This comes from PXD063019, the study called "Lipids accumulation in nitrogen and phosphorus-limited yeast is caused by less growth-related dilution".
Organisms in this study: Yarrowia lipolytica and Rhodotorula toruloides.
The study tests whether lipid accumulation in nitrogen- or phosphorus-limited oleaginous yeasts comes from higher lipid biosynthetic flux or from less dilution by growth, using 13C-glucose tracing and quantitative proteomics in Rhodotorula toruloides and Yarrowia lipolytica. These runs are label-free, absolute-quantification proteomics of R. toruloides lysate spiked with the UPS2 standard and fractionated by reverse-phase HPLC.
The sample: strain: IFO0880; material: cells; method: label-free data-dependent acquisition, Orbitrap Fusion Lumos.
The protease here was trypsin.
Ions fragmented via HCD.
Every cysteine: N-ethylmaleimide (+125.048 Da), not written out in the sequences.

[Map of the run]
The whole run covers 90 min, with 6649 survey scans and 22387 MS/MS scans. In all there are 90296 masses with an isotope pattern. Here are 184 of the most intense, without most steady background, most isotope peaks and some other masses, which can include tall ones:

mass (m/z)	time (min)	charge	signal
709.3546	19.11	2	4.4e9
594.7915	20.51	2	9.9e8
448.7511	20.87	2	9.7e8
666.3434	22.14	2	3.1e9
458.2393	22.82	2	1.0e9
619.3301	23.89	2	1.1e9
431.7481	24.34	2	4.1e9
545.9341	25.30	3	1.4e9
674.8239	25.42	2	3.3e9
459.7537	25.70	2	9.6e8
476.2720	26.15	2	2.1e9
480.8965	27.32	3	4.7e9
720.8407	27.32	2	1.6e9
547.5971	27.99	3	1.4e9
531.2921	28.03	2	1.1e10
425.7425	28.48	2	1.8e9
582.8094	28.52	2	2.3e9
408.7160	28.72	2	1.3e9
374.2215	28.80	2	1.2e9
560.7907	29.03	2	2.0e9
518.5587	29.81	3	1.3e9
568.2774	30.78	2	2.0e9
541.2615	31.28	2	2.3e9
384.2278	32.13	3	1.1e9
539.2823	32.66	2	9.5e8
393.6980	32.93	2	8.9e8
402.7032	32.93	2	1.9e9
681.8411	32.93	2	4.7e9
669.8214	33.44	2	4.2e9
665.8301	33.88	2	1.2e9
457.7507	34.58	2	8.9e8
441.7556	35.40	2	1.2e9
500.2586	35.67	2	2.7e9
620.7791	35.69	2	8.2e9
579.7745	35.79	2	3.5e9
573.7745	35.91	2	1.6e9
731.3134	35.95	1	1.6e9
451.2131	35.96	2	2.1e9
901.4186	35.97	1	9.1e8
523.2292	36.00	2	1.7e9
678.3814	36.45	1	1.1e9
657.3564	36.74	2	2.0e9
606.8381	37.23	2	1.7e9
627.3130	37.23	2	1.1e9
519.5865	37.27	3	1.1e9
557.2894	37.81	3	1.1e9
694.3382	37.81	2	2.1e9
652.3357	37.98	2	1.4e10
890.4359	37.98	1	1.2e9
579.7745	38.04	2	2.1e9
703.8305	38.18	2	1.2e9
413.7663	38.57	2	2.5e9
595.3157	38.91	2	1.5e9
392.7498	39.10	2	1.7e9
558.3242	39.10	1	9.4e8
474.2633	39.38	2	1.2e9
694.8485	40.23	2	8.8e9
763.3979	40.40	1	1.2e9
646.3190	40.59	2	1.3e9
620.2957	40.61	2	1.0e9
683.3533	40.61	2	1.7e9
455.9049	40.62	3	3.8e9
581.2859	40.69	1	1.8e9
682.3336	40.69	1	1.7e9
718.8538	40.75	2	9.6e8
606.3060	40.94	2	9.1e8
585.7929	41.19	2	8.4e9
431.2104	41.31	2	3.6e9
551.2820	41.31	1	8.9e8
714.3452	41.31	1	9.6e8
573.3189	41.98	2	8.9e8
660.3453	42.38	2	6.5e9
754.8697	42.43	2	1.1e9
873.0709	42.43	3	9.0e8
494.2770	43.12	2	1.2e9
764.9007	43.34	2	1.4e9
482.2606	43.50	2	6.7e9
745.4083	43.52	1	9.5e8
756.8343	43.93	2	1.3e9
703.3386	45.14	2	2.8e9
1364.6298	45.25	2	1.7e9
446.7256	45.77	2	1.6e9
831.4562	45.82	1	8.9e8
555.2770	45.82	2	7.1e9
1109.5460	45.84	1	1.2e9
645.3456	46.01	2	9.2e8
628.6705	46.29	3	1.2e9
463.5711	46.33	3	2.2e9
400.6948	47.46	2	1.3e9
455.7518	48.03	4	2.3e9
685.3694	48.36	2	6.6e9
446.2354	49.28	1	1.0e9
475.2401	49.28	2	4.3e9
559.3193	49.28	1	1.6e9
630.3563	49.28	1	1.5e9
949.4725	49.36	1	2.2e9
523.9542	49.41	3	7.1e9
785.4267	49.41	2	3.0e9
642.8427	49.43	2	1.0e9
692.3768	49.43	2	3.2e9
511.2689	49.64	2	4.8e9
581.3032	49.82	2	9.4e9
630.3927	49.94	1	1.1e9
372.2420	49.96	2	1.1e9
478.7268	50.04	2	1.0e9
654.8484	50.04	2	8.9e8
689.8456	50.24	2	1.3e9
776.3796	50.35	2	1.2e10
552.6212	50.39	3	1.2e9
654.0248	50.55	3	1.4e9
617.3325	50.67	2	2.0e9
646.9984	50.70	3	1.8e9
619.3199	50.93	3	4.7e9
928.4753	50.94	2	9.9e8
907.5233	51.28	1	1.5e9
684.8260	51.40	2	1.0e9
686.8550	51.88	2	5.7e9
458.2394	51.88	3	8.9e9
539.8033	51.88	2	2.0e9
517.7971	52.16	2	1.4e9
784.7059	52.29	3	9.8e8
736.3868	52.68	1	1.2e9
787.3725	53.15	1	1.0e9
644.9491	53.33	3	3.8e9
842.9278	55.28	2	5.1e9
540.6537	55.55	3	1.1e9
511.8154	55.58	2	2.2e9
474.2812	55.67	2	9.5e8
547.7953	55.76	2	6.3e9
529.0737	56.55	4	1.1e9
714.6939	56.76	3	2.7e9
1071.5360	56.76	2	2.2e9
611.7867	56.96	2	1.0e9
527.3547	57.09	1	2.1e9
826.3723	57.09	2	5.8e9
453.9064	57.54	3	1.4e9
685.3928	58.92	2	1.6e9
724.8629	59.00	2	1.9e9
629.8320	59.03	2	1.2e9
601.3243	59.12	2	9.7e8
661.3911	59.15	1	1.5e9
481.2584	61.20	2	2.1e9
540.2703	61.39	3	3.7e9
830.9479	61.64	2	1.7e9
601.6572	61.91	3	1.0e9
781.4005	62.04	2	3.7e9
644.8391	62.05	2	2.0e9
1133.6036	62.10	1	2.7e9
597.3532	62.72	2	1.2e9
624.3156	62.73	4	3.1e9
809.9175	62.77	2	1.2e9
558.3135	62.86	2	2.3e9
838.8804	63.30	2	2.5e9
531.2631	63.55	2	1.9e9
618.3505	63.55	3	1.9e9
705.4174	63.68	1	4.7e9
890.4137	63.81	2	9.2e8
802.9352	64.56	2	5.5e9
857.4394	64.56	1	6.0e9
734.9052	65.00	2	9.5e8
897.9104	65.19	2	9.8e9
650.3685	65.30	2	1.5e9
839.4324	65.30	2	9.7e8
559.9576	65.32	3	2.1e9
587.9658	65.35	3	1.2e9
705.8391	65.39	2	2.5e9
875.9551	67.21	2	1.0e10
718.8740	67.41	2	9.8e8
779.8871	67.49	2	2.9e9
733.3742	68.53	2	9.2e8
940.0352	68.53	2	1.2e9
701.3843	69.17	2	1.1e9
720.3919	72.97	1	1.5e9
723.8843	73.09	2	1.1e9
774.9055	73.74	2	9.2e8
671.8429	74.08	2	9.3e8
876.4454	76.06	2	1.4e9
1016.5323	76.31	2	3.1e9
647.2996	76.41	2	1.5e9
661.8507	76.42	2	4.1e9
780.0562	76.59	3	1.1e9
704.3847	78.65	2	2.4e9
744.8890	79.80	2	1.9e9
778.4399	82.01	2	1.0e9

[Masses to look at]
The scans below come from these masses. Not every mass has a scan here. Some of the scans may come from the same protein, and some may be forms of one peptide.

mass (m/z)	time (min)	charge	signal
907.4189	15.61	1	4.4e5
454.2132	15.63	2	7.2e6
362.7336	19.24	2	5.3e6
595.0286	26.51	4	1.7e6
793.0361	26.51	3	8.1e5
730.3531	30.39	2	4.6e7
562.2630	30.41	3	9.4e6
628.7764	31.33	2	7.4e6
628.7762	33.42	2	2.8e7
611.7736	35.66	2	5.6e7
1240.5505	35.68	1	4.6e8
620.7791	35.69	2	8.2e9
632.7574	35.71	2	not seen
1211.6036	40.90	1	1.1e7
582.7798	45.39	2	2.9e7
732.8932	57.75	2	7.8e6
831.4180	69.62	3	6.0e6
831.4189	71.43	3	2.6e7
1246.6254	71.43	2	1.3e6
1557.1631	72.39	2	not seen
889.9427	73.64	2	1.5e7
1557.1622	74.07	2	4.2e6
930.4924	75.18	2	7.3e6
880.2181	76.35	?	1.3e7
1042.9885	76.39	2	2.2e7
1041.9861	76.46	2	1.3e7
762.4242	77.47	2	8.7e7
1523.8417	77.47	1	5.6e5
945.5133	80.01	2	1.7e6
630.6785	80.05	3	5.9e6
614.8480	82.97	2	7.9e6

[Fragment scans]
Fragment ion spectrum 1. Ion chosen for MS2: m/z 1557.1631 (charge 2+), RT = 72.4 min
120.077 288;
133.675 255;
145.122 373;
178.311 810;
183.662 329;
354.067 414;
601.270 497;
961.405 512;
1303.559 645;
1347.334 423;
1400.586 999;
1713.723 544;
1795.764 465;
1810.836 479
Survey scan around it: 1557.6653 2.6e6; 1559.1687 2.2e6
Peptide call: AYGAAGGAPGGMPNMPGGAGAPGAGGDDGPSVEEVD
Chance of being right: 60%
Annotation: 601.270 -> b8-H2O; 961.405 -> b12; 1303.559 -> b15; 1400.586 -> b16; 1713.723 -> b21

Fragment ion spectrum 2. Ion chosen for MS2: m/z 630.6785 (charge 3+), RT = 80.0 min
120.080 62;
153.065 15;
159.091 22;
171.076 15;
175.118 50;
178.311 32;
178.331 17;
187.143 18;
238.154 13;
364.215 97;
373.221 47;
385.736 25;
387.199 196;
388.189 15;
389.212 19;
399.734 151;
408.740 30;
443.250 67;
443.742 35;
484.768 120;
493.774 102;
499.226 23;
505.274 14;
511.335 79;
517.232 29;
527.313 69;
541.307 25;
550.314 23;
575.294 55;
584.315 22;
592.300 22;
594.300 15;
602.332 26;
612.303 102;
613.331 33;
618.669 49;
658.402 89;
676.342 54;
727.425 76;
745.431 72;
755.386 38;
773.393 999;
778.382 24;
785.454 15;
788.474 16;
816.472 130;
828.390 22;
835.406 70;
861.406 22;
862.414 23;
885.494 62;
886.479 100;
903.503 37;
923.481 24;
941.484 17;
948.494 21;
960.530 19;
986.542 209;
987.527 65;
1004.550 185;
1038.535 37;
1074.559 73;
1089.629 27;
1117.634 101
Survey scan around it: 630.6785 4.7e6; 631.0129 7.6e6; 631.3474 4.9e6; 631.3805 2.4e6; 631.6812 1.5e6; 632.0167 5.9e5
Peptide call: RALGLFSASTLPTWVDR
Chance of being right: 99%
Annotation: 120.080 -> Imm-F; 159.091 -> Imm-W; 175.118 -> y1; 364.215 -> b7-H2O^2+; 373.221 -> b7^2+; 387.199 -> y6^2+; 389.212 -> y3; 399.734 -> b8-H2O^2+; 408.740 -> b8^2+; 443.250 -> b9-H2O^2+; 443.742 -> y7^2+; 493.774 -> b10-H2O^2+; 511.335 -> b5; 550.314 -> b11-H2O^2+; 575.294 -> y4; 658.402 -> b6; 676.342 -> y5; 727.425 -> b7-H2O; 745.431 -> b7; 755.386 -> y6-H2O; 773.393 -> y6; 788.474 -> a8; 816.472 -> b8; 885.494 -> b9-H2O; 886.479 -> y7; 903.503 -> b9; 986.542 -> b10-H2O; 987.527 -> y8; 1004.550 -> b10; 1074.559 -> y9; 1117.634 -> b11

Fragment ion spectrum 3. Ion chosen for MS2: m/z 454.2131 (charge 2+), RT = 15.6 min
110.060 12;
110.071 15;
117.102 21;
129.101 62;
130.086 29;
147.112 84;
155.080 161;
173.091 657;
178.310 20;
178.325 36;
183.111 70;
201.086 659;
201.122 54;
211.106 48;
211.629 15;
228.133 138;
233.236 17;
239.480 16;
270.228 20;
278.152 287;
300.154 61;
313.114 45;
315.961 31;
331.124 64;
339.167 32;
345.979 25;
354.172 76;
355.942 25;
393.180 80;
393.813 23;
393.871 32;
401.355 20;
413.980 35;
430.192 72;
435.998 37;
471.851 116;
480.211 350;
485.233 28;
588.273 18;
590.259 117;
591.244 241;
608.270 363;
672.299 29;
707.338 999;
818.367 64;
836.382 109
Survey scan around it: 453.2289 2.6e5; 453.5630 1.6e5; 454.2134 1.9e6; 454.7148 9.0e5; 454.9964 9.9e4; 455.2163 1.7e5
Peptide call: AEVQSDMK
Chance of being right: 99%
Annotation: 129.101 -> y1-H2O; 130.086 -> y1-NH3; 147.112 -> y1; 173.091 -> a2; 201.086 -> b2; 228.133 -> int. VQ; 278.152 -> y2; 300.154 -> b3; 313.114 -> int. QSD-H2O; 331.124 -> int. QSD; 354.172 -> y6^2+; 393.180 -> y3; 430.192 -> int. VQSD; 480.211 -> y4; 590.259 -> y5-H2O; 591.244 -> y5-NH3; 608.270 -> y5; 707.338 -> y6; 818.367 -> y7-H2O; 836.382 -> y7

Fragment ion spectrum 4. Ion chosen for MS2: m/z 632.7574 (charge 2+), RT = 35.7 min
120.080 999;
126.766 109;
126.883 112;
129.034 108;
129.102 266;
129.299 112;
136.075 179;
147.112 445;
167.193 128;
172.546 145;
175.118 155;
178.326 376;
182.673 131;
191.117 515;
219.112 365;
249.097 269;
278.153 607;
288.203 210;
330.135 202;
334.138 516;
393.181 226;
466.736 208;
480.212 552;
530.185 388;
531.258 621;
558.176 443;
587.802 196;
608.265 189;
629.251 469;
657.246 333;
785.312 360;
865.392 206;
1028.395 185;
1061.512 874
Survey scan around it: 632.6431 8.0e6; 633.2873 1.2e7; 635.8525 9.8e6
Compared with scan 3, the neutral mass is about 357.09 Da heavier. Shared peaks include scan 3's y1, y2, y3, y4 and y5. Shifted by that mass: that scan's b2 to 558.176 (b5 here), b3 to 657.246 (b6 here).
Peptide call: FADAEVQSDMK and an aluminium ion in place of three protons (+23.958 Da), position not fixed by the fragments
Chance of being right: 90%
Annotation: 120.080 -> Imm-F; 129.102 -> y1-H2O; 147.112 -> y1; 191.117 -> a2; 219.112 -> b2; 278.153 -> y2; 334.138 -> b3; 393.181 -> y3; 480.212 -> y4; 530.185 -> a5; 558.176 -> b5; 608.265 -> y5; 629.251 -> a6; 657.246 -> b6; 785.312 -> b7; 1028.395 -> y9-H2O

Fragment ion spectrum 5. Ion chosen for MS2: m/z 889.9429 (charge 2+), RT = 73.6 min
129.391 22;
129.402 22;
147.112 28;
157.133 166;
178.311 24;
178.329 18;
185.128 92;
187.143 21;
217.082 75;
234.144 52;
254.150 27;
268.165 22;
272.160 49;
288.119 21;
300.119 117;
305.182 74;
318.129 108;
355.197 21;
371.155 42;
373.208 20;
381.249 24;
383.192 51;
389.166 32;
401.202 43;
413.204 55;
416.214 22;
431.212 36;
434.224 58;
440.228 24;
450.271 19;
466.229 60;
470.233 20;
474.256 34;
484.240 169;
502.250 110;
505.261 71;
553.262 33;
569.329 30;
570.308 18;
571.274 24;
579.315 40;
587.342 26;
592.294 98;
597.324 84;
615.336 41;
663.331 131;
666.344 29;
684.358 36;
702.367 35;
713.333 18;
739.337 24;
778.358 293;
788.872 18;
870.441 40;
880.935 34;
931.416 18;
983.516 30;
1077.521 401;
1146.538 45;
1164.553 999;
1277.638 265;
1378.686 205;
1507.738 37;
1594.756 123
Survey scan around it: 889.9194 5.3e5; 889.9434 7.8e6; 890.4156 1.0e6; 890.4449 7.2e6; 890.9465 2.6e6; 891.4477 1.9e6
Peptide call: AISETISWLDASAEASK
Chance of being right: 99%
Annotation: 147.112 -> y1; 157.133 -> a2; 185.128 -> b2; 217.082 -> int. SE; 234.144 -> y2; 254.150 -> b3-H2O; 272.160 -> b3; 288.119 -> int. SAE; 300.119 -> int. SET-H2O; 305.182 -> y3; 318.129 -> int. SET; 373.208 -> a4; 383.192 -> b4-H2O; 401.202 -> b4; 416.214 -> y4-H2O; 431.212 -> int. ISET; 434.224 -> y4; 474.256 -> a5; 484.240 -> b5-H2O; 502.250 -> b5; 505.261 -> y5; 587.342 -> a6; 592.294 -> y6; 597.324 -> b6-H2O; 615.336 -> b6; 663.331 -> y7; 684.358 -> b7-H2O; 702.367 -> b7; 778.358 -> y8; 788.872 -> y15-H2O^2+; 870.441 -> b8-H2O; 880.935 -> prec-H2O^2+; 983.516 -> b9-H2O; 1077.521 -> y10; 1146.538 -> y11-H2O; 1164.553 -> y11; 1277.638 -> y12; 1378.686 -> y13; 1507.738 -> y14; 1594.756 -> y15

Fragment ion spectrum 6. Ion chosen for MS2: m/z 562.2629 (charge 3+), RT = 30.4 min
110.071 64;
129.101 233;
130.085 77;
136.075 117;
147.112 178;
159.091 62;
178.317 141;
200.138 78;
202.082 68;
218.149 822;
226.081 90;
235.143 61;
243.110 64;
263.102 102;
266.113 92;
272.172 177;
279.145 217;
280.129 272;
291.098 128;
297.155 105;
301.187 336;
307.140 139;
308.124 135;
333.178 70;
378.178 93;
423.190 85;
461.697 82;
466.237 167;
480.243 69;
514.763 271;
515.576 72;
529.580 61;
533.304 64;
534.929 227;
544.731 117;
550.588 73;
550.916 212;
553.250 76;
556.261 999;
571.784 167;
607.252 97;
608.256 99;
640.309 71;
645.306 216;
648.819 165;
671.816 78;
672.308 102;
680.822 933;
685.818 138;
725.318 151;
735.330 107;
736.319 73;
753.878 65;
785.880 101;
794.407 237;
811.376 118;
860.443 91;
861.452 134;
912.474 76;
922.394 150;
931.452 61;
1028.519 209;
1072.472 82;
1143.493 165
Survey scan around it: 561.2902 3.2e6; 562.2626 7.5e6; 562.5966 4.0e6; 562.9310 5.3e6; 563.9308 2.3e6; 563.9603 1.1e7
Peptide call: NQ[-17.0265]VAM[+15.9949]NPHNTVFDAK
Chance of being right: 30%
Could also be: N[-17.0265]QVAM[+15.9949]NPHNTVFDAK (prob. 25%)
The fragments leave the site open.
Annotation, taking the likeliest candidate: 110.071 -> Imm-H; 129.101 -> y1-H2O; 130.085 -> y1-NH3; 147.112 -> y1; 200.138 -> y2-H2O; 218.149 -> y2; 226.081 -> b2; 263.102 -> int. FD; 297.155 -> a3; 307.140 -> b3-H2O; 308.124 -> b3-NH3; 333.178 -> y3; 378.178 -> b4-H2O; 466.237 -> y8^2+; 480.243 -> y4; 514.763 -> y9^2+; 544.731 -> b10-H2O^2+; 556.261 -> prec-H2O^3+; 571.784 -> y10^2+; 645.306 -> y11^2+; 648.819 -> y12-CH4SO^2+; 671.816 -> y12-H2O^2+; 672.308 -> y12-NH3^2+; 680.822 -> y12^2+; 725.318 -> b13-H2O^2+; 736.319 -> b7-H2O; 785.880 -> y14^2+; 794.407 -> y7; 931.452 -> y8; 1028.519 -> y9

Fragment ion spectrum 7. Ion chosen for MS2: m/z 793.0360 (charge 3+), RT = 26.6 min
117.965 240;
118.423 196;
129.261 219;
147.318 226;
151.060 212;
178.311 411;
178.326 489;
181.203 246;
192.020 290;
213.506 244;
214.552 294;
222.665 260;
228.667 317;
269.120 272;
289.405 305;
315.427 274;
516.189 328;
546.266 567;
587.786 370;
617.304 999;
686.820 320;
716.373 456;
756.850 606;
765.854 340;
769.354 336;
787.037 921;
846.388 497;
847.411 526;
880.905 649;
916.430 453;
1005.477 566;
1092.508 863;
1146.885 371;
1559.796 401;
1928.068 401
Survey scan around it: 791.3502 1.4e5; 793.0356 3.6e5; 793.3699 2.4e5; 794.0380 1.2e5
Peptide call: ASFSRHPTSEGQSGTMVAAGGADR
Chance of being right: 90%
Annotation: 546.266 -> y6; 617.304 -> y7; 686.820 -> b13^2+; 716.373 -> y8; 756.850 -> b15-H2O^2+; 765.854 -> b15^2+; 787.037 -> prec-H2O^3+; 846.388 -> y18^2+; 847.411 -> y9; 880.905 -> b17^2+; 916.430 -> b18^2+; 1005.477 -> y11; 1092.508 -> y12

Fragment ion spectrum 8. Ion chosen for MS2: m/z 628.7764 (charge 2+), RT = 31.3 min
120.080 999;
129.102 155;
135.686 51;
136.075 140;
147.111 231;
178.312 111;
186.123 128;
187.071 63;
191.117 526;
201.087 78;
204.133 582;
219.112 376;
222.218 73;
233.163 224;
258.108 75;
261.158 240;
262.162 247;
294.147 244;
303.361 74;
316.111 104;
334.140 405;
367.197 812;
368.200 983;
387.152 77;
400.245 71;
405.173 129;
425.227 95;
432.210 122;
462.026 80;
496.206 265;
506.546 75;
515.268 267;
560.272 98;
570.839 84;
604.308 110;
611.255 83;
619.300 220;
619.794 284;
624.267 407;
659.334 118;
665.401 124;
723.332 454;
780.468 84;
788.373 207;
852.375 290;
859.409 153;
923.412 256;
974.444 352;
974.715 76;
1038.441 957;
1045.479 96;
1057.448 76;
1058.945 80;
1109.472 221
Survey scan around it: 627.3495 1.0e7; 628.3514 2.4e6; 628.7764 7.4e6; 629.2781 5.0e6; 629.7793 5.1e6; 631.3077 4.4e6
Relative to scan 4, this peptide measures about 7.96 Da lighter. Recurring here: that scan's b2, b3 and y1.
Peptide call: FADAEVQSDM[+15.9949]K
Chance of being right: 99%
Annotation: 120.080 -> Imm-F; 129.102 -> y1-H2O; 147.111 -> y1; 187.071 -> int. AD; 191.117 -> a2; 201.087 -> int. AE; 219.112 -> b2; 258.108 -> int. ADA; 294.147 -> y2; 316.111 -> int. DAE; 334.140 -> b3; 387.152 -> int. ADAE; 405.173 -> b4; 432.210 -> y4-CH4SO; 496.206 -> y4; 624.267 -> y5; 659.334 -> y6-CH4SO; 723.332 -> y6; 788.373 -> y7-CH4SO; 852.375 -> y7; 859.409 -> y8-CH4SO; 923.412 -> y8; 974.444 -> y9-CH4SO; 1038.441 -> y9; 1045.479 -> y10-CH4SO; 1109.472 -> y10

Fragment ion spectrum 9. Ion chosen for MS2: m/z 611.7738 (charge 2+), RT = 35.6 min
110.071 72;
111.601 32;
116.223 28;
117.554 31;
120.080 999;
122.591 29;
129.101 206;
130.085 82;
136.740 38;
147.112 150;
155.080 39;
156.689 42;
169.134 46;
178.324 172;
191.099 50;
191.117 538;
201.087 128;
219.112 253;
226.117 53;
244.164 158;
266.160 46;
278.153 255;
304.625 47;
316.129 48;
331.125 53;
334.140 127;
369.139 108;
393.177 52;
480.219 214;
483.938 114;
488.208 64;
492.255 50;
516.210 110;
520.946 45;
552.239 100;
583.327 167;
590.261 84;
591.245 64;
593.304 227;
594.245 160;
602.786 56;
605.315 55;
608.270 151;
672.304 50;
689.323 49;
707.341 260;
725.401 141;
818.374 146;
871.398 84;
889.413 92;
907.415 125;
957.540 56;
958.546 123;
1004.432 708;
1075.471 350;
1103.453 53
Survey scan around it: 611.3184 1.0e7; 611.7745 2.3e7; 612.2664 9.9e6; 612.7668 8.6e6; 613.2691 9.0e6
Against scan 8, this peptide measures about 34.01 Da lighter. Recurring here: scan 8's b2, b3 and y1. Shifted by that mass: scan 8's y7 to 818.374, y8 to 889.413, y9 to 1004.432, y10 to 1075.471.
Peptide call: FADAE[-18.0106]VQSDMK
Chance of being right: 85%
Annotation: 120.080 -> Imm-F; 129.101 -> y1-H2O; 130.085 -> y1-NH3; 147.112 -> y1; 191.117 -> a2; 219.112 -> b2; 278.153 -> y2; 316.129 -> b3-H2O; 331.125 -> int. QSD; 334.140 -> b3; 369.139 -> int. ADAE[-18.0106]; 393.177 -> y3; 480.219 -> y4; 516.210 -> b5; 590.261 -> y5-H2O; 591.245 -> y5-NH3; 608.270 -> y5; 689.323 -> y6-H2O; 707.341 -> y6; 818.374 -> y7; 871.398 -> y8-H2O; 889.413 -> y8; 1004.432 -> y9; 1075.471 -> y10

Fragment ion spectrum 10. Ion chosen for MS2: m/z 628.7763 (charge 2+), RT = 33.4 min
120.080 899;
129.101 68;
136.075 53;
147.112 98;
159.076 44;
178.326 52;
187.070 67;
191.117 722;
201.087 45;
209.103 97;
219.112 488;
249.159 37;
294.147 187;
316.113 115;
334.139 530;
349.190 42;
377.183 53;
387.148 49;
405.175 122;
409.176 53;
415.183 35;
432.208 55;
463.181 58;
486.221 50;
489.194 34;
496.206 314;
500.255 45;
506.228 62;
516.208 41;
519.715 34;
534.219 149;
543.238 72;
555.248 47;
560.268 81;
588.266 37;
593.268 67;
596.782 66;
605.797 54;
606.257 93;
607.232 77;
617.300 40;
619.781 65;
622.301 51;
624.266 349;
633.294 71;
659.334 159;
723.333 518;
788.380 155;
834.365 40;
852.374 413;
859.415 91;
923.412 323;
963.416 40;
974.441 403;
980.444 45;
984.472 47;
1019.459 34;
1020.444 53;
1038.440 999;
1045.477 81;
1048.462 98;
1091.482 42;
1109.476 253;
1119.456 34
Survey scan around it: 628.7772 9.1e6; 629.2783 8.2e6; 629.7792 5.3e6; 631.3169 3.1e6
The same precursor as scan 8, but 2 min later. Recurring here: that scan's y2, y4, y5, y6, y7, y8, y9 and y10.
Peptide call: FADAEVQSDM[+15.9949]K
Chance of being right: 99%
Annotation: 120.080 -> Imm-F; 129.101 -> y1-H2O; 147.112 -> y1; 159.076 -> int. AD-CO; 187.070 -> int. AD; 191.117 -> a2; 201.087 -> int. AE; 219.112 -> b2; 294.147 -> y2; 316.113 -> int. DAE; 334.139 -> b3; 377.183 -> a4; 387.148 -> int. ADAE; 405.175 -> b4; 409.176 -> y3; 415.183 -> int. DAEV; 432.208 -> y4-CH4SO; 496.206 -> y4; 506.228 -> a5; 516.208 -> b5-H2O; 534.219 -> b5; 555.248 -> y10^2+; 560.268 -> y5-CH4SO; 606.257 -> y5-H2O; 607.232 -> y5-NH3; 624.266 -> y5; 633.294 -> b6; 659.334 -> y6-CH4SO; 723.333 -> y6; 788.380 -> y7-CH4SO; 834.365 -> y7-H2O; 852.374 -> y7; 859.415 -> y8-CH4SO; 923.412 -> y8; 974.441 -> y9-CH4SO; 1038.440 -> y9; 1045.477 -> y10-CH4SO; 1109.476 -> y10

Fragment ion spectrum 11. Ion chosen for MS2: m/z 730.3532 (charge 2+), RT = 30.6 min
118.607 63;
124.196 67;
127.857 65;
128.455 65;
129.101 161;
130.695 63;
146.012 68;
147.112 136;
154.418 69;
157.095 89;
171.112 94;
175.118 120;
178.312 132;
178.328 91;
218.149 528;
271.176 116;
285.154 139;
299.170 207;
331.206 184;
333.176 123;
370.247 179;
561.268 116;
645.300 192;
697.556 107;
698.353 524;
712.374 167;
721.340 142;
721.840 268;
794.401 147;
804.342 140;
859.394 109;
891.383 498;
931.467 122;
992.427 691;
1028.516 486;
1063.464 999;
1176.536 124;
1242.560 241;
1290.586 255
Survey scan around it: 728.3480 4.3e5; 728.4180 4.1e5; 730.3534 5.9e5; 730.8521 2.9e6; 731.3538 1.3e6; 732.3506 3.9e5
Peptide call: VAM[+15.9949]NPHNTVFDAK
Chance of being right: 99%
Annotation: 129.101 -> y1-H2O; 147.112 -> y1; 171.112 -> b2; 218.149 -> y2; 333.176 -> y3; 645.300 -> y11^2+; 698.353 -> prec-CH4SO^2+; 721.340 -> prec-H2O^2+; 721.840 -> prec-NH3^2+; 794.401 -> y7; 931.467 -> y8; 1028.516 -> y9; 1242.560 -> b11

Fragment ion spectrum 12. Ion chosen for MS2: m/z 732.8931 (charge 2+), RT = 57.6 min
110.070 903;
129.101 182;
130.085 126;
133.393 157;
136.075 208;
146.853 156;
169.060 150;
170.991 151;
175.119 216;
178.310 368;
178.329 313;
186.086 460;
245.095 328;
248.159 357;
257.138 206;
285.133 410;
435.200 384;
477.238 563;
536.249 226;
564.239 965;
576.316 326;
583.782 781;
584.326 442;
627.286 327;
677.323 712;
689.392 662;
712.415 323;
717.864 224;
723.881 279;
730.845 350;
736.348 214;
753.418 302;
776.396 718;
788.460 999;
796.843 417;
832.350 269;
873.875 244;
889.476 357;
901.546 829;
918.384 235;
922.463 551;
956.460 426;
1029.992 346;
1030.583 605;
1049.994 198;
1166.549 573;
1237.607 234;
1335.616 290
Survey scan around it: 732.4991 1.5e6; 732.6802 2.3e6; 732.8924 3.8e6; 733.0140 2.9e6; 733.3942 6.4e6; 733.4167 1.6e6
Peptide call: [-17.0265]-QSVHEIVLVGGSTR
Chance of being right: 99%
Annotation: 110.070 -> Imm-H; 175.119 -> y1; 435.200 -> b4; 477.238 -> y5; 536.249 -> a5; 564.239 -> b5; 584.326 -> y11^2+; 677.323 -> b6; 689.392 -> y7; 723.881 -> prec-H2O^2+; 776.396 -> b7; 788.460 -> y8; 889.476 -> b8; 901.546 -> y9; 1030.583 -> y10

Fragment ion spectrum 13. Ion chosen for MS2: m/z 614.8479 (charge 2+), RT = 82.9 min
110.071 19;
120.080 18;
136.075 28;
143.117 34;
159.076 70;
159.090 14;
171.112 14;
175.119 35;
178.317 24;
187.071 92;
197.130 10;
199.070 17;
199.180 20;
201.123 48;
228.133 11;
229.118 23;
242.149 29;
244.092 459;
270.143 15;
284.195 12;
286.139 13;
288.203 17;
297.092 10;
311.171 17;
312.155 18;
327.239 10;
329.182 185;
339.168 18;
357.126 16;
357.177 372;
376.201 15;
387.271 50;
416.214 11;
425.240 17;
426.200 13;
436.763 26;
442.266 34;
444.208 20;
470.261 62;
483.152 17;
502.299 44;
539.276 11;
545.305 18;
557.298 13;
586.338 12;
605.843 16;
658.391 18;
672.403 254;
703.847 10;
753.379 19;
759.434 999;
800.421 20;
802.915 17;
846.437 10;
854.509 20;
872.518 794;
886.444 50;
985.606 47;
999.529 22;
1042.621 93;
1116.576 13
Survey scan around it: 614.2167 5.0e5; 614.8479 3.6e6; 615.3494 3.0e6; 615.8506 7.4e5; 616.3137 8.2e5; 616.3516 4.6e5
Peptide call: DAGLISGLN[+0.9840]VLR
Chance of being right: 99%
Annotation: 143.117 -> int. GL-CO; 159.076 -> a2; 171.112 -> int. GL; 175.119 -> y1; 187.071 -> b2; 201.123 -> int. IS; 229.118 -> int. LN[+0.9840]; 242.149 -> int. AGL; 244.092 -> b3; 284.195 -> int. GLI; 286.139 -> int. GLN[+0.9840]; 288.203 -> y2; 329.182 -> a4; 339.168 -> b4-H2O; 357.177 -> b4; 387.271 -> y3; 436.763 -> y8^2+; 442.266 -> a5; 470.261 -> b5; 502.299 -> y4; 539.276 -> b6-H2O; 557.298 -> b6; 605.843 -> prec-H2O^2+; 672.403 -> y6; 759.434 -> y7; 854.509 -> y8-H2O; 872.518 -> y8; 985.606 -> y9; 1042.621 -> y10

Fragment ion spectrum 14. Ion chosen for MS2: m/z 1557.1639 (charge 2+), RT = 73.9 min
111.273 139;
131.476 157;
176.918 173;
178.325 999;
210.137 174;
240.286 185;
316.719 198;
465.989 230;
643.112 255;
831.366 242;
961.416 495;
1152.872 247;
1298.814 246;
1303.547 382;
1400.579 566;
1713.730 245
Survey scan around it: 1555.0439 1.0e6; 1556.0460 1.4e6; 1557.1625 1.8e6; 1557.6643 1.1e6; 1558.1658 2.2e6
Peptide call: AYGAAGGAPGGMPNMPGGAGAPGAGGDDGPSVEEVD
Chance of being right: 60%
Annotation: 831.366 -> y8; 961.416 -> b12; 1303.547 -> b15; 1400.579 -> y15; 1713.730 -> b21

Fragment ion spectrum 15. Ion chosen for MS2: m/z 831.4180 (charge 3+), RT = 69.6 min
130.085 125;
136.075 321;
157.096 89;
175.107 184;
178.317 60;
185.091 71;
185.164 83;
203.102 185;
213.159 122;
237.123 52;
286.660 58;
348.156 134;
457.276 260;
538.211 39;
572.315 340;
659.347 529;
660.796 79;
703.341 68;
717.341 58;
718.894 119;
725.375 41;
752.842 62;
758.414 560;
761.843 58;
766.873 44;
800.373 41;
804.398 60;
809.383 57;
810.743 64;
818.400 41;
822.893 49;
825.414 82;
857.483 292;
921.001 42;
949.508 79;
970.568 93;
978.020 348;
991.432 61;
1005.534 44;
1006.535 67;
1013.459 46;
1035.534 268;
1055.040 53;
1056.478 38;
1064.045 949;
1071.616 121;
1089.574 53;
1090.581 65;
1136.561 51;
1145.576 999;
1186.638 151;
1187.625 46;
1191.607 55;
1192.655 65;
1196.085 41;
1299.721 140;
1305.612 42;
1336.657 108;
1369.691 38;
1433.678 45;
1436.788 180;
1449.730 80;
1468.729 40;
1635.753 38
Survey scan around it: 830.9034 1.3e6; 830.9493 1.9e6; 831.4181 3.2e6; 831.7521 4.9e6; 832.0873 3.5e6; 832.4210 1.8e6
Peptide call: TTYGN[+0.9840]GGQYIHLDTLVVSPTAQR
Chance of being right: 99%
Annotation: 136.075 -> Imm-Y; 175.107 -> a2; 185.091 -> b2-H2O; 185.164 -> int. LV-CO; 203.102 -> b2; 213.159 -> int. LV; 286.660 -> y5^2+; 348.156 -> b3-H2O; 538.211 -> b5; 572.315 -> y5; 659.347 -> y6; 718.894 -> y13^2+; 752.842 -> b14-H2O^2+; 758.414 -> y7; 761.843 -> b14^2+; 809.383 -> b15-H2O^2+; 825.414 -> prec-H2O^3+; 857.483 -> y8; 921.001 -> y16^2+; 949.508 -> y17^2+; 970.568 -> y9; 978.020 -> y18^2+; 1035.534 -> y19^2+; 1055.040 -> y20-H2O^2+; 1064.045 -> y20^2+; 1071.616 -> y10; 1136.561 -> y21-H2O^2+; 1145.576 -> y21^2+; 1186.638 -> y11; 1299.721 -> y12; 1436.788 -> y13; 1635.753 -> b15

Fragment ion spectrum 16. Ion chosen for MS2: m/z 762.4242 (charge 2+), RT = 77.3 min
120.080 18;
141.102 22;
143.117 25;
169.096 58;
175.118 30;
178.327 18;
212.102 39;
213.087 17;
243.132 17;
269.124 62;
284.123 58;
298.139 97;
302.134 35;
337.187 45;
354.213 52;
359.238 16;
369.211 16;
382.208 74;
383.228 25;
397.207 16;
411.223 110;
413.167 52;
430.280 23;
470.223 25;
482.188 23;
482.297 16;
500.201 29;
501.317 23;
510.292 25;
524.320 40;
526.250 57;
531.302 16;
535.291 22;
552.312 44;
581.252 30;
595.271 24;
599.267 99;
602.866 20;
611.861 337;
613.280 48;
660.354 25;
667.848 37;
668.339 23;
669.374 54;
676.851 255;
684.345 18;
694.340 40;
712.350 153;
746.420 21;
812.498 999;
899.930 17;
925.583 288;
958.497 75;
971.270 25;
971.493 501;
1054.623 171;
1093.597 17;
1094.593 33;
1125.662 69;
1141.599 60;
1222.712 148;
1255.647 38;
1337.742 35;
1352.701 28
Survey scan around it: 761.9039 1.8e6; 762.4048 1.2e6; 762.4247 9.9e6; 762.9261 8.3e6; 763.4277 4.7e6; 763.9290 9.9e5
Peptide call: VSDPAELPTLAALAR
Chance of being right: 99%
Annotation: 169.096 -> b2-H2O; 175.118 -> y1; 213.087 -> int. DP; 243.132 -> int. EL; 284.123 -> b3-H2O; 298.139 -> int. PAE; 302.134 -> b3; 359.238 -> y3; 383.228 -> int. PTLA; 411.223 -> int. PAEL; 413.167 -> int. DPAE; 430.280 -> y4; 470.223 -> b5; 501.317 -> y5; 581.252 -> b6-H2O; 599.267 -> b6; 611.861 -> y12^2+; 669.374 -> y13^2+; 694.340 -> b7-H2O; 712.350 -> b7; 812.498 -> y8; 925.583 -> y9; 1054.623 -> y10; 1125.662 -> y11; 1222.712 -> y12; 1337.742 -> y13

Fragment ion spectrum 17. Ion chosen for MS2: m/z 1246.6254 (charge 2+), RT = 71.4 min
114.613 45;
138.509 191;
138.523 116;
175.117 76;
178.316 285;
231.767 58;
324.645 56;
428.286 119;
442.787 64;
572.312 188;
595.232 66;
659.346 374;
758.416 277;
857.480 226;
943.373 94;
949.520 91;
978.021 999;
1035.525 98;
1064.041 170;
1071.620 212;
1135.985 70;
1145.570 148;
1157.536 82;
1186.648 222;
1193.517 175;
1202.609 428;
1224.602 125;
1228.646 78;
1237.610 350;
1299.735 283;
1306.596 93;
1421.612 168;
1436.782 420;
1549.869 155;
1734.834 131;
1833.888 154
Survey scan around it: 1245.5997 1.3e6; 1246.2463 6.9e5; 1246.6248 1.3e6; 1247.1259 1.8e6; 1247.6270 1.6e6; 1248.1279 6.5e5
Same neutral mass as scan 15, in a different charge state, but 2 min later. The peaks in common include that scan's y11, y12, y13, y17^2+, y18^2+, y19^2+, y20^2+ and y21^2+.
Peptide call: TTYGN[+0.9840]GGQYIHLDTLVVSPTAQR
Chance of being right: 98%
Annotation: 175.117 -> y1; 572.312 -> y5; 595.232 -> b6; 659.346 -> y6; 758.416 -> y7; 857.480 -> y8; 943.373 -> b9; 949.520 -> y17^2+; 978.021 -> y18^2+; 1035.525 -> y19^2+; 1064.041 -> y20^2+; 1071.620 -> y10; 1145.570 -> y21^2+; 1186.648 -> y11; 1193.517 -> b11; 1237.610 -> prec-H2O^2+; 1299.735 -> y12; 1306.596 -> b12; 1421.612 -> b13; 1436.782 -> y13; 1549.869 -> y14; 1734.834 -> b16; 1833.888 -> b17

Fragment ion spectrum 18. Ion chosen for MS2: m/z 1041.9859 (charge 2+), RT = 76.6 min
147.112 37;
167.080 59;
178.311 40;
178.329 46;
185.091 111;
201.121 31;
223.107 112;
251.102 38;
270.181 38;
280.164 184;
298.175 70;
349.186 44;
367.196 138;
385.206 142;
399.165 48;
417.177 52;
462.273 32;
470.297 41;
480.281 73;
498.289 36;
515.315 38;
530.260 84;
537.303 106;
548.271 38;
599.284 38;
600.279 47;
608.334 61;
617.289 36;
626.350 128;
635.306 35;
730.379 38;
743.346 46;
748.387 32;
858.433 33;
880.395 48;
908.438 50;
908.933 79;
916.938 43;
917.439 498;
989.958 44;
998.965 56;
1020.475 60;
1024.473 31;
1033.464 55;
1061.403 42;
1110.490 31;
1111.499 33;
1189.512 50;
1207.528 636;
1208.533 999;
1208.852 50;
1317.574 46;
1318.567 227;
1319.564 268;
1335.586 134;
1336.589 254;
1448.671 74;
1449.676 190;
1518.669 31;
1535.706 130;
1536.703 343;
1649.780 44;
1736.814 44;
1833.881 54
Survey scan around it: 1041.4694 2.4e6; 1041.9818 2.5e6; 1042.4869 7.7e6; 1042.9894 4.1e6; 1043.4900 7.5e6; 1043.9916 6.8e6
Peptide call: SYPSLSIQPTECDSFGVK
Chance of being right: 99%
Annotation: 147.112 -> y1; 223.107 -> a2; 251.102 -> b2; 280.164 -> int. PSL-H2O; 298.175 -> int. PSL; 385.206 -> int. PSLS; 417.177 -> b4-H2O; 498.289 -> int. PSLSI; 530.260 -> b5-H2O; 537.303 -> y5; 548.271 -> b5; 617.289 -> b6-H2O; 626.350 -> int. PSLSIQ; 635.306 -> b6; 730.379 -> b7-H2O; 748.387 -> b7; 858.433 -> b8-H2O; 880.395 -> y7; 916.938 -> y16^2+; 989.958 -> y17-NH3^2+; 1033.464 -> prec-NH3^2+; 1189.512 -> y10-H2O; 1207.528 -> y10; 1317.574 -> y11-H2O; 1318.567 -> y11-NH3; 1319.564 -> y11-NH3 isotope; 1335.586 -> y11; 1448.671 -> y12; 1518.669 -> y13-NH3; 1535.706 -> y13

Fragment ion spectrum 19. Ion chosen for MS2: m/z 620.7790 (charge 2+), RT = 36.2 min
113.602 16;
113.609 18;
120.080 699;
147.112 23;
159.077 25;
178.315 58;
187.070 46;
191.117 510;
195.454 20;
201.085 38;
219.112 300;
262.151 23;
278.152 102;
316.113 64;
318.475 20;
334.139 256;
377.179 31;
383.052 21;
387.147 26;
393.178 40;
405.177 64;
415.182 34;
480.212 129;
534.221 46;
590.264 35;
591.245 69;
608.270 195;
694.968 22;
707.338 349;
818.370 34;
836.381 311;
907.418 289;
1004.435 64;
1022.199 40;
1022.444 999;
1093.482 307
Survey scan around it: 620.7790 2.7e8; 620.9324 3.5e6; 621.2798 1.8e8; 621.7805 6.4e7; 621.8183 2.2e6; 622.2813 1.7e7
Compared with scan 10, this peptide measures about 15.99 Da lighter. Recurring here: that scan's b2, b3, b4, b5 and y1. Shifted by that mass: scan 10's y2 to 278.152, y3 to 393.178, y4 to 480.212, y5 to 608.270, y6 to 707.338.
Peptide call: FADAEVQSDMK
Chance of being right: 99%
Annotation: 120.080 -> Imm-F; 147.112 -> y1; 159.077 -> int. AD-CO; 187.070 -> int. AD; 191.117 -> a2; 201.085 -> int. AE; 219.112 -> b2; 278.152 -> y2; 316.113 -> int. DAE; 334.139 -> b3; 377.179 -> a4; 387.147 -> int. ADAE; 393.178 -> y3; 405.177 -> b4; 415.182 -> int. DAEV; 480.212 -> y4; 534.221 -> b5; 590.264 -> y5-H2O; 591.245 -> y5-NH3; 608.270 -> y5; 707.338 -> y6; 818.370 -> y7-H2O; 836.381 -> y7; 907.418 -> y8; 1004.435 -> y9-H2O; 1022.444 -> y9; 1093.482 -> y10

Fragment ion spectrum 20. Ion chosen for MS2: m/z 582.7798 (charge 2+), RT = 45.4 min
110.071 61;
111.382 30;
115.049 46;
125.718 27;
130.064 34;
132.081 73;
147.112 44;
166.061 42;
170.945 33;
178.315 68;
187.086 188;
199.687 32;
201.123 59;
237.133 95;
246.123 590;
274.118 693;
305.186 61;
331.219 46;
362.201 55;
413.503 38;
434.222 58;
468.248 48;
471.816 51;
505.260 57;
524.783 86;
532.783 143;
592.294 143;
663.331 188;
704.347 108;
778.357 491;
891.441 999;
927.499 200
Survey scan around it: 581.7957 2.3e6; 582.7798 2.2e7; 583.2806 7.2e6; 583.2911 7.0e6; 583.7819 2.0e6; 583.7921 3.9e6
Relative to scan 5, the neutral mass is about 614.33 Da lighter. Shared peaks include scan 5's y1, y3, y4, y5, y6, y7 and y8.
Peptide call: SWLDASAEASK
Chance of being right: 99%
Annotation: 147.112 -> y1; 246.123 -> a2; 274.118 -> b2; 305.186 -> y3; 434.222 -> y4; 505.260 -> y5; 592.294 -> y6; 663.331 -> y7; 778.357 -> y8; 891.441 -> y9

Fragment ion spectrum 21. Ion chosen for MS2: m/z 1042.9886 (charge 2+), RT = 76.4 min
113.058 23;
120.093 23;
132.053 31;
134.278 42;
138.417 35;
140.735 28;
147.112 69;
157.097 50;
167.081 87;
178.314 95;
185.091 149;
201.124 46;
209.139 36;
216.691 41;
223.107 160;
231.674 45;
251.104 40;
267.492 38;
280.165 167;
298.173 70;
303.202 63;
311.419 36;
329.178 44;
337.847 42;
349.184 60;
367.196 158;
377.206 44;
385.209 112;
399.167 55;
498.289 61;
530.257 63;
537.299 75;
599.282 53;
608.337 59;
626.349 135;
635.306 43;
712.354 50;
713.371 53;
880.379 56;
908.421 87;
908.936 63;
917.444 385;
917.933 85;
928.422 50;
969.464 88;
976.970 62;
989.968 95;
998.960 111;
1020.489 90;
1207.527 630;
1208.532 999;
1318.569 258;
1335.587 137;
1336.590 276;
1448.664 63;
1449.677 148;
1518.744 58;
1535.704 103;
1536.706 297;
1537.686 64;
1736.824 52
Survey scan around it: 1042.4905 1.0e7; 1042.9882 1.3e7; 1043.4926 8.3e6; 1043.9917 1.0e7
Peptide call: SYPSLSIQPTECDSFGVK with an M+2 precursor
Chance of being right: 99%
Annotation: 147.112 -> y1; 223.107 -> a2; 251.104 -> b2; 280.165 -> int. PSL-H2O; 298.173 -> int. PSL; 303.202 -> y3; 329.178 -> int. SIQ; 385.209 -> int. PSLS; 498.289 -> int. PSLSI; 530.257 -> b5-H2O; 537.299 -> y5; 626.349 -> int. PSLSIQ; 635.306 -> b6; 880.379 -> y7; 908.421 -> y16-NH3^2+; 989.968 -> y17-NH3^2+; 1207.527 -> y10; 1208.532 -> y10 isotope; 1318.569 -> y11-NH3; 1335.587 -> y11; 1336.590 -> y11 isotope; 1448.664 -> y12; 1449.677 -> y12 isotope; 1535.704 -> y13; 1536.706 -> y13 isotope

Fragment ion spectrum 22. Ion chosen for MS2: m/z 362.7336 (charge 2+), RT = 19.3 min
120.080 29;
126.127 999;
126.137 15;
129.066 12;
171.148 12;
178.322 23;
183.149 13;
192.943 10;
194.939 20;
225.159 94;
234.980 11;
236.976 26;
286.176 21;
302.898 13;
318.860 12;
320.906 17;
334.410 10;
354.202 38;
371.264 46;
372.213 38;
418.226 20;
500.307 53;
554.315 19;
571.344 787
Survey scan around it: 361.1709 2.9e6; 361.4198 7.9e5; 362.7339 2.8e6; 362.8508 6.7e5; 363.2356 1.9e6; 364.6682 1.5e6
Peptide call: unknown

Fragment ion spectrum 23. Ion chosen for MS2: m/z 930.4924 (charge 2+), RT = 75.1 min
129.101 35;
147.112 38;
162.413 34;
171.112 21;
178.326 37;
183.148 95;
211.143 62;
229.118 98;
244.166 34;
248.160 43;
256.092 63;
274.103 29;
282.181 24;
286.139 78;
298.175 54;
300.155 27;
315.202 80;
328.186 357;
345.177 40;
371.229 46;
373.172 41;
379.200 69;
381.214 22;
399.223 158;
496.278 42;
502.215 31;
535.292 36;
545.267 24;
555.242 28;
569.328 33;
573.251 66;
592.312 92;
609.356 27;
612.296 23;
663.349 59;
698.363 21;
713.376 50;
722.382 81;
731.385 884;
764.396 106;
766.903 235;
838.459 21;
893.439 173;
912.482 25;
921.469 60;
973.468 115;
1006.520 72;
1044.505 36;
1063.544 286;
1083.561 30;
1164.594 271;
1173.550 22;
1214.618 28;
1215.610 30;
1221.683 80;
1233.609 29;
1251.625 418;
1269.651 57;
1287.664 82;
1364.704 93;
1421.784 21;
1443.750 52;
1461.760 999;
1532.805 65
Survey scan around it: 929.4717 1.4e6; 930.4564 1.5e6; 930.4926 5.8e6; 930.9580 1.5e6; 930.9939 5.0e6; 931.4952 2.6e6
Peptide call: LDVAPLSTGIETAGGVMTK
Chance of being right: 99%
Annotation: 129.101 -> y1-H2O; 147.112 -> y1; 171.112 -> int. VA; 183.148 -> int. PL-CO; 211.143 -> int. PL; 229.118 -> b2; 248.160 -> y2; 282.181 -> int. APL; 286.139 -> int. DVA; 298.175 -> int. PLS; 300.155 -> int. GIE; 328.186 -> b3; 371.229 -> a4; 379.200 -> y3; 381.214 -> b4-H2O; 399.223 -> b4; 496.278 -> b5; 535.292 -> y5; 569.328 -> int. PLSTGI; 592.312 -> y6; 609.356 -> b6; 663.349 -> y7; 722.382 -> y15-H2O^2+; 731.385 -> y15^2+; 764.396 -> y8; 766.903 -> y16^2+; 893.439 -> y9; 1006.520 -> y10; 1063.544 -> y11; 1164.594 -> y12; 1233.609 -> y13-H2O; 1251.625 -> y13; 1364.704 -> y14; 1443.750 -> y15-H2O; 1461.760 -> y15; 1532.805 -> y16

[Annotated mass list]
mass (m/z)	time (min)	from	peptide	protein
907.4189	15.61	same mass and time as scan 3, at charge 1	AEVQSDMK	Heat shock protein 70 family (A0A2T0A1H5)
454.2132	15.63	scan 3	AEVQSDMK	Heat shock protein 70 family (A0A2T0A1H5)
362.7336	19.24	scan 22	no label	-
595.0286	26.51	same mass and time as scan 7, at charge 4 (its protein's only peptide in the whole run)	ASFSRHPTSEGQSGTMVAAGGADR	Putative subunit of the heterotrimeric G protein (A0A2T0A5V4) (rests on one peptide)
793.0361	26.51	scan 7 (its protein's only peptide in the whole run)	ASFSRHPTSEGQSGTMVAAGGADR	Putative subunit of the heterotrimeric G protein (A0A2T0A5V4) (rests on one peptide)
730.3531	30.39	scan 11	VAM[+15.9949]NPHNTVFDAK	Heat shock protein 70 family (A0A2T0A1H5)
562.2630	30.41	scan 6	NQ[-17.0265]VAM[+15.9949]NPHNTVFDAK (only a guess)	Heat shock protein 70 family (A0A2T0A1H5), if the peptide is right
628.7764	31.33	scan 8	FADAEVQSDM[+15.9949]K	Heat shock protein 70 family (A0A2T0A1H5)
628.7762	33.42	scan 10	FADAEVQSDM[+15.9949]K	Heat shock protein 70 family (A0A2T0A1H5)
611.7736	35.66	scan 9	FADAE[-18.0106]VQSDMK	Heat shock protein 70 family (A0A2T0A1H5)
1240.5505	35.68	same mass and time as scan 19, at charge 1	FADAEVQSDMK	Heat shock protein 70 family (A0A2T0A1H5)
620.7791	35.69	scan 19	FADAEVQSDMK	Heat shock protein 70 family (A0A2T0A1H5)
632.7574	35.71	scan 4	FADAEVQSDMK + an aluminium ion in place of three protons (+23.958 Da) (site open)	Heat shock protein 70 family (A0A2T0A1H5)
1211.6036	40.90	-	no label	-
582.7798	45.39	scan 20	SWLDASAEASK	Heat shock protein 70 family (A0A2T0A1H5)
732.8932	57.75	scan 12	[-17.0265]-QSVHEIVLVGGSTR	Heat shock protein 70 family (A0A2T0A1H5)
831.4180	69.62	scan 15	TTYGN[+0.9840]GGQYIHLDTLVVSPTAQR	BY PROTMAP: gi|472585471|gb|EMS23025.1| acetyltransferase GNAT family [Rhodosporidium toruloides NP11] gi|647399415|emb|CDR44166.1| RHTO0S09e00760g1_1 [Rhodosporidium toruloides] (A0A0K3CMN7)
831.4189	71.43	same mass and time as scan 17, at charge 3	TTYGN[+0.9840]GGQYIHLDTLVVSPTAQR	BY PROTMAP: gi|472585471|gb|EMS23025.1| acetyltransferase GNAT family [Rhodosporidium toruloides NP11] gi|647399415|emb|CDR44166.1| RHTO0S09e00760g1_1 [Rhodosporidium toruloides] (A0A0K3CMN7)
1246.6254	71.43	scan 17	TTYGN[+0.9840]GGQYIHLDTLVVSPTAQR	BY PROTMAP: gi|472585471|gb|EMS23025.1| acetyltransferase GNAT family [Rhodosporidium toruloides NP11] gi|647399415|emb|CDR44166.1| RHTO0S09e00760g1_1 [Rhodosporidium toruloides] (A0A0K3CMN7)
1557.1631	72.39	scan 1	AYGAAGGAPGGMPNMPGGAGAPGAGGDDGPSVEEVD (uncertain)	a variant or close relative of Heat shock protein 70 family (A0A2T0A1H5), if the peptide is right
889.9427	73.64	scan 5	AISETISWLDASAEASK	Heat shock protein 70 family (A0A2T0A1H5)
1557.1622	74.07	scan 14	AYGAAGGAPGGMPNMPGGAGAPGAGGDDGPSVEEVD (uncertain)	a variant or close relative of Heat shock protein 70 family (A0A2T0A1H5), if the peptide is right
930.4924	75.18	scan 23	LDVAPLSTGIETAGGVMTK	Heat shock protein 70 family (A0A2T0A1H5)
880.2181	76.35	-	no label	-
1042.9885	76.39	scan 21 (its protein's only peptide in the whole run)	SYPSLSIQPTECDSFGVK with an M+2 precursor	Methyltransferase domain-containing protein (A0A0K3CFT1) (rests on one peptide)
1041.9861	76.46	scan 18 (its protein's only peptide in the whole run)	SYPSLSIQPTECDSFGVK	Methyltransferase domain-containing protein (A0A0K3CFT1) (rests on one peptide)
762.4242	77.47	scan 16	VSDPAELPTLAALAR	BY PROTMAP: gi|472585471|gb|EMS23025.1| acetyltransferase GNAT family [Rhodosporidium toruloides NP11] gi|647399415|emb|CDR44166.1| RHTO0S09e00760g1_1 [Rhodosporidium toruloides] (A0A0K3CMN7)
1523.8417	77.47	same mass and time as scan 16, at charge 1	VSDPAELPTLAALAR	BY PROTMAP: gi|472585471|gb|EMS23025.1| acetyltransferase GNAT family [Rhodosporidium toruloides NP11] gi|647399415|emb|CDR44166.1| RHTO0S09e00760g1_1 [Rhodosporidium toruloides] (A0A0K3CMN7)
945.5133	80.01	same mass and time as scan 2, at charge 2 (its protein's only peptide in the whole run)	RALGLFSASTLPTWVDR	alkaline phosphatase (A0A2T0A771) (rests on one peptide)
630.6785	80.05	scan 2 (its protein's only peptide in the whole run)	RALGLFSASTLPTWVDR	alkaline phosphatase (A0A2T0A771) (rests on one peptide)
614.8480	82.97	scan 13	DAGLISGLN[+0.9840]VLR	Heat shock protein 70 family (A0A2T0A1H5)

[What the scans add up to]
- Scans 3, 4, 5, 8, 9, 10, 11, 12, 13, 19, 20 and 23: 8 peptides of Heat shock protein 70 family (AAT19DRAFT_9983, A0A2T0A1H5). These scans cover residues 58-70, 77-87, 159-170, 328-341, 393-411 and 571-587 of its 663 residues. Scans 1, 6 and 14 may belong here too.
- Scans 15, 16 and 17: 2 peptides of BY PROTMAP: gi|472585471|gb|EMS23025.1| acetyltransferase GNAT family [Rhodosporidium toruloides NP11] gi|647399415|emb|CDR44166.1| RHTO0S09e00760g1_1 [Rhodosporidium toruloides] (FGENESH: predicted gene_11.304, A0A0K3CMN7). These scans cover residues 218-232 and 329-351 of its 623 residues.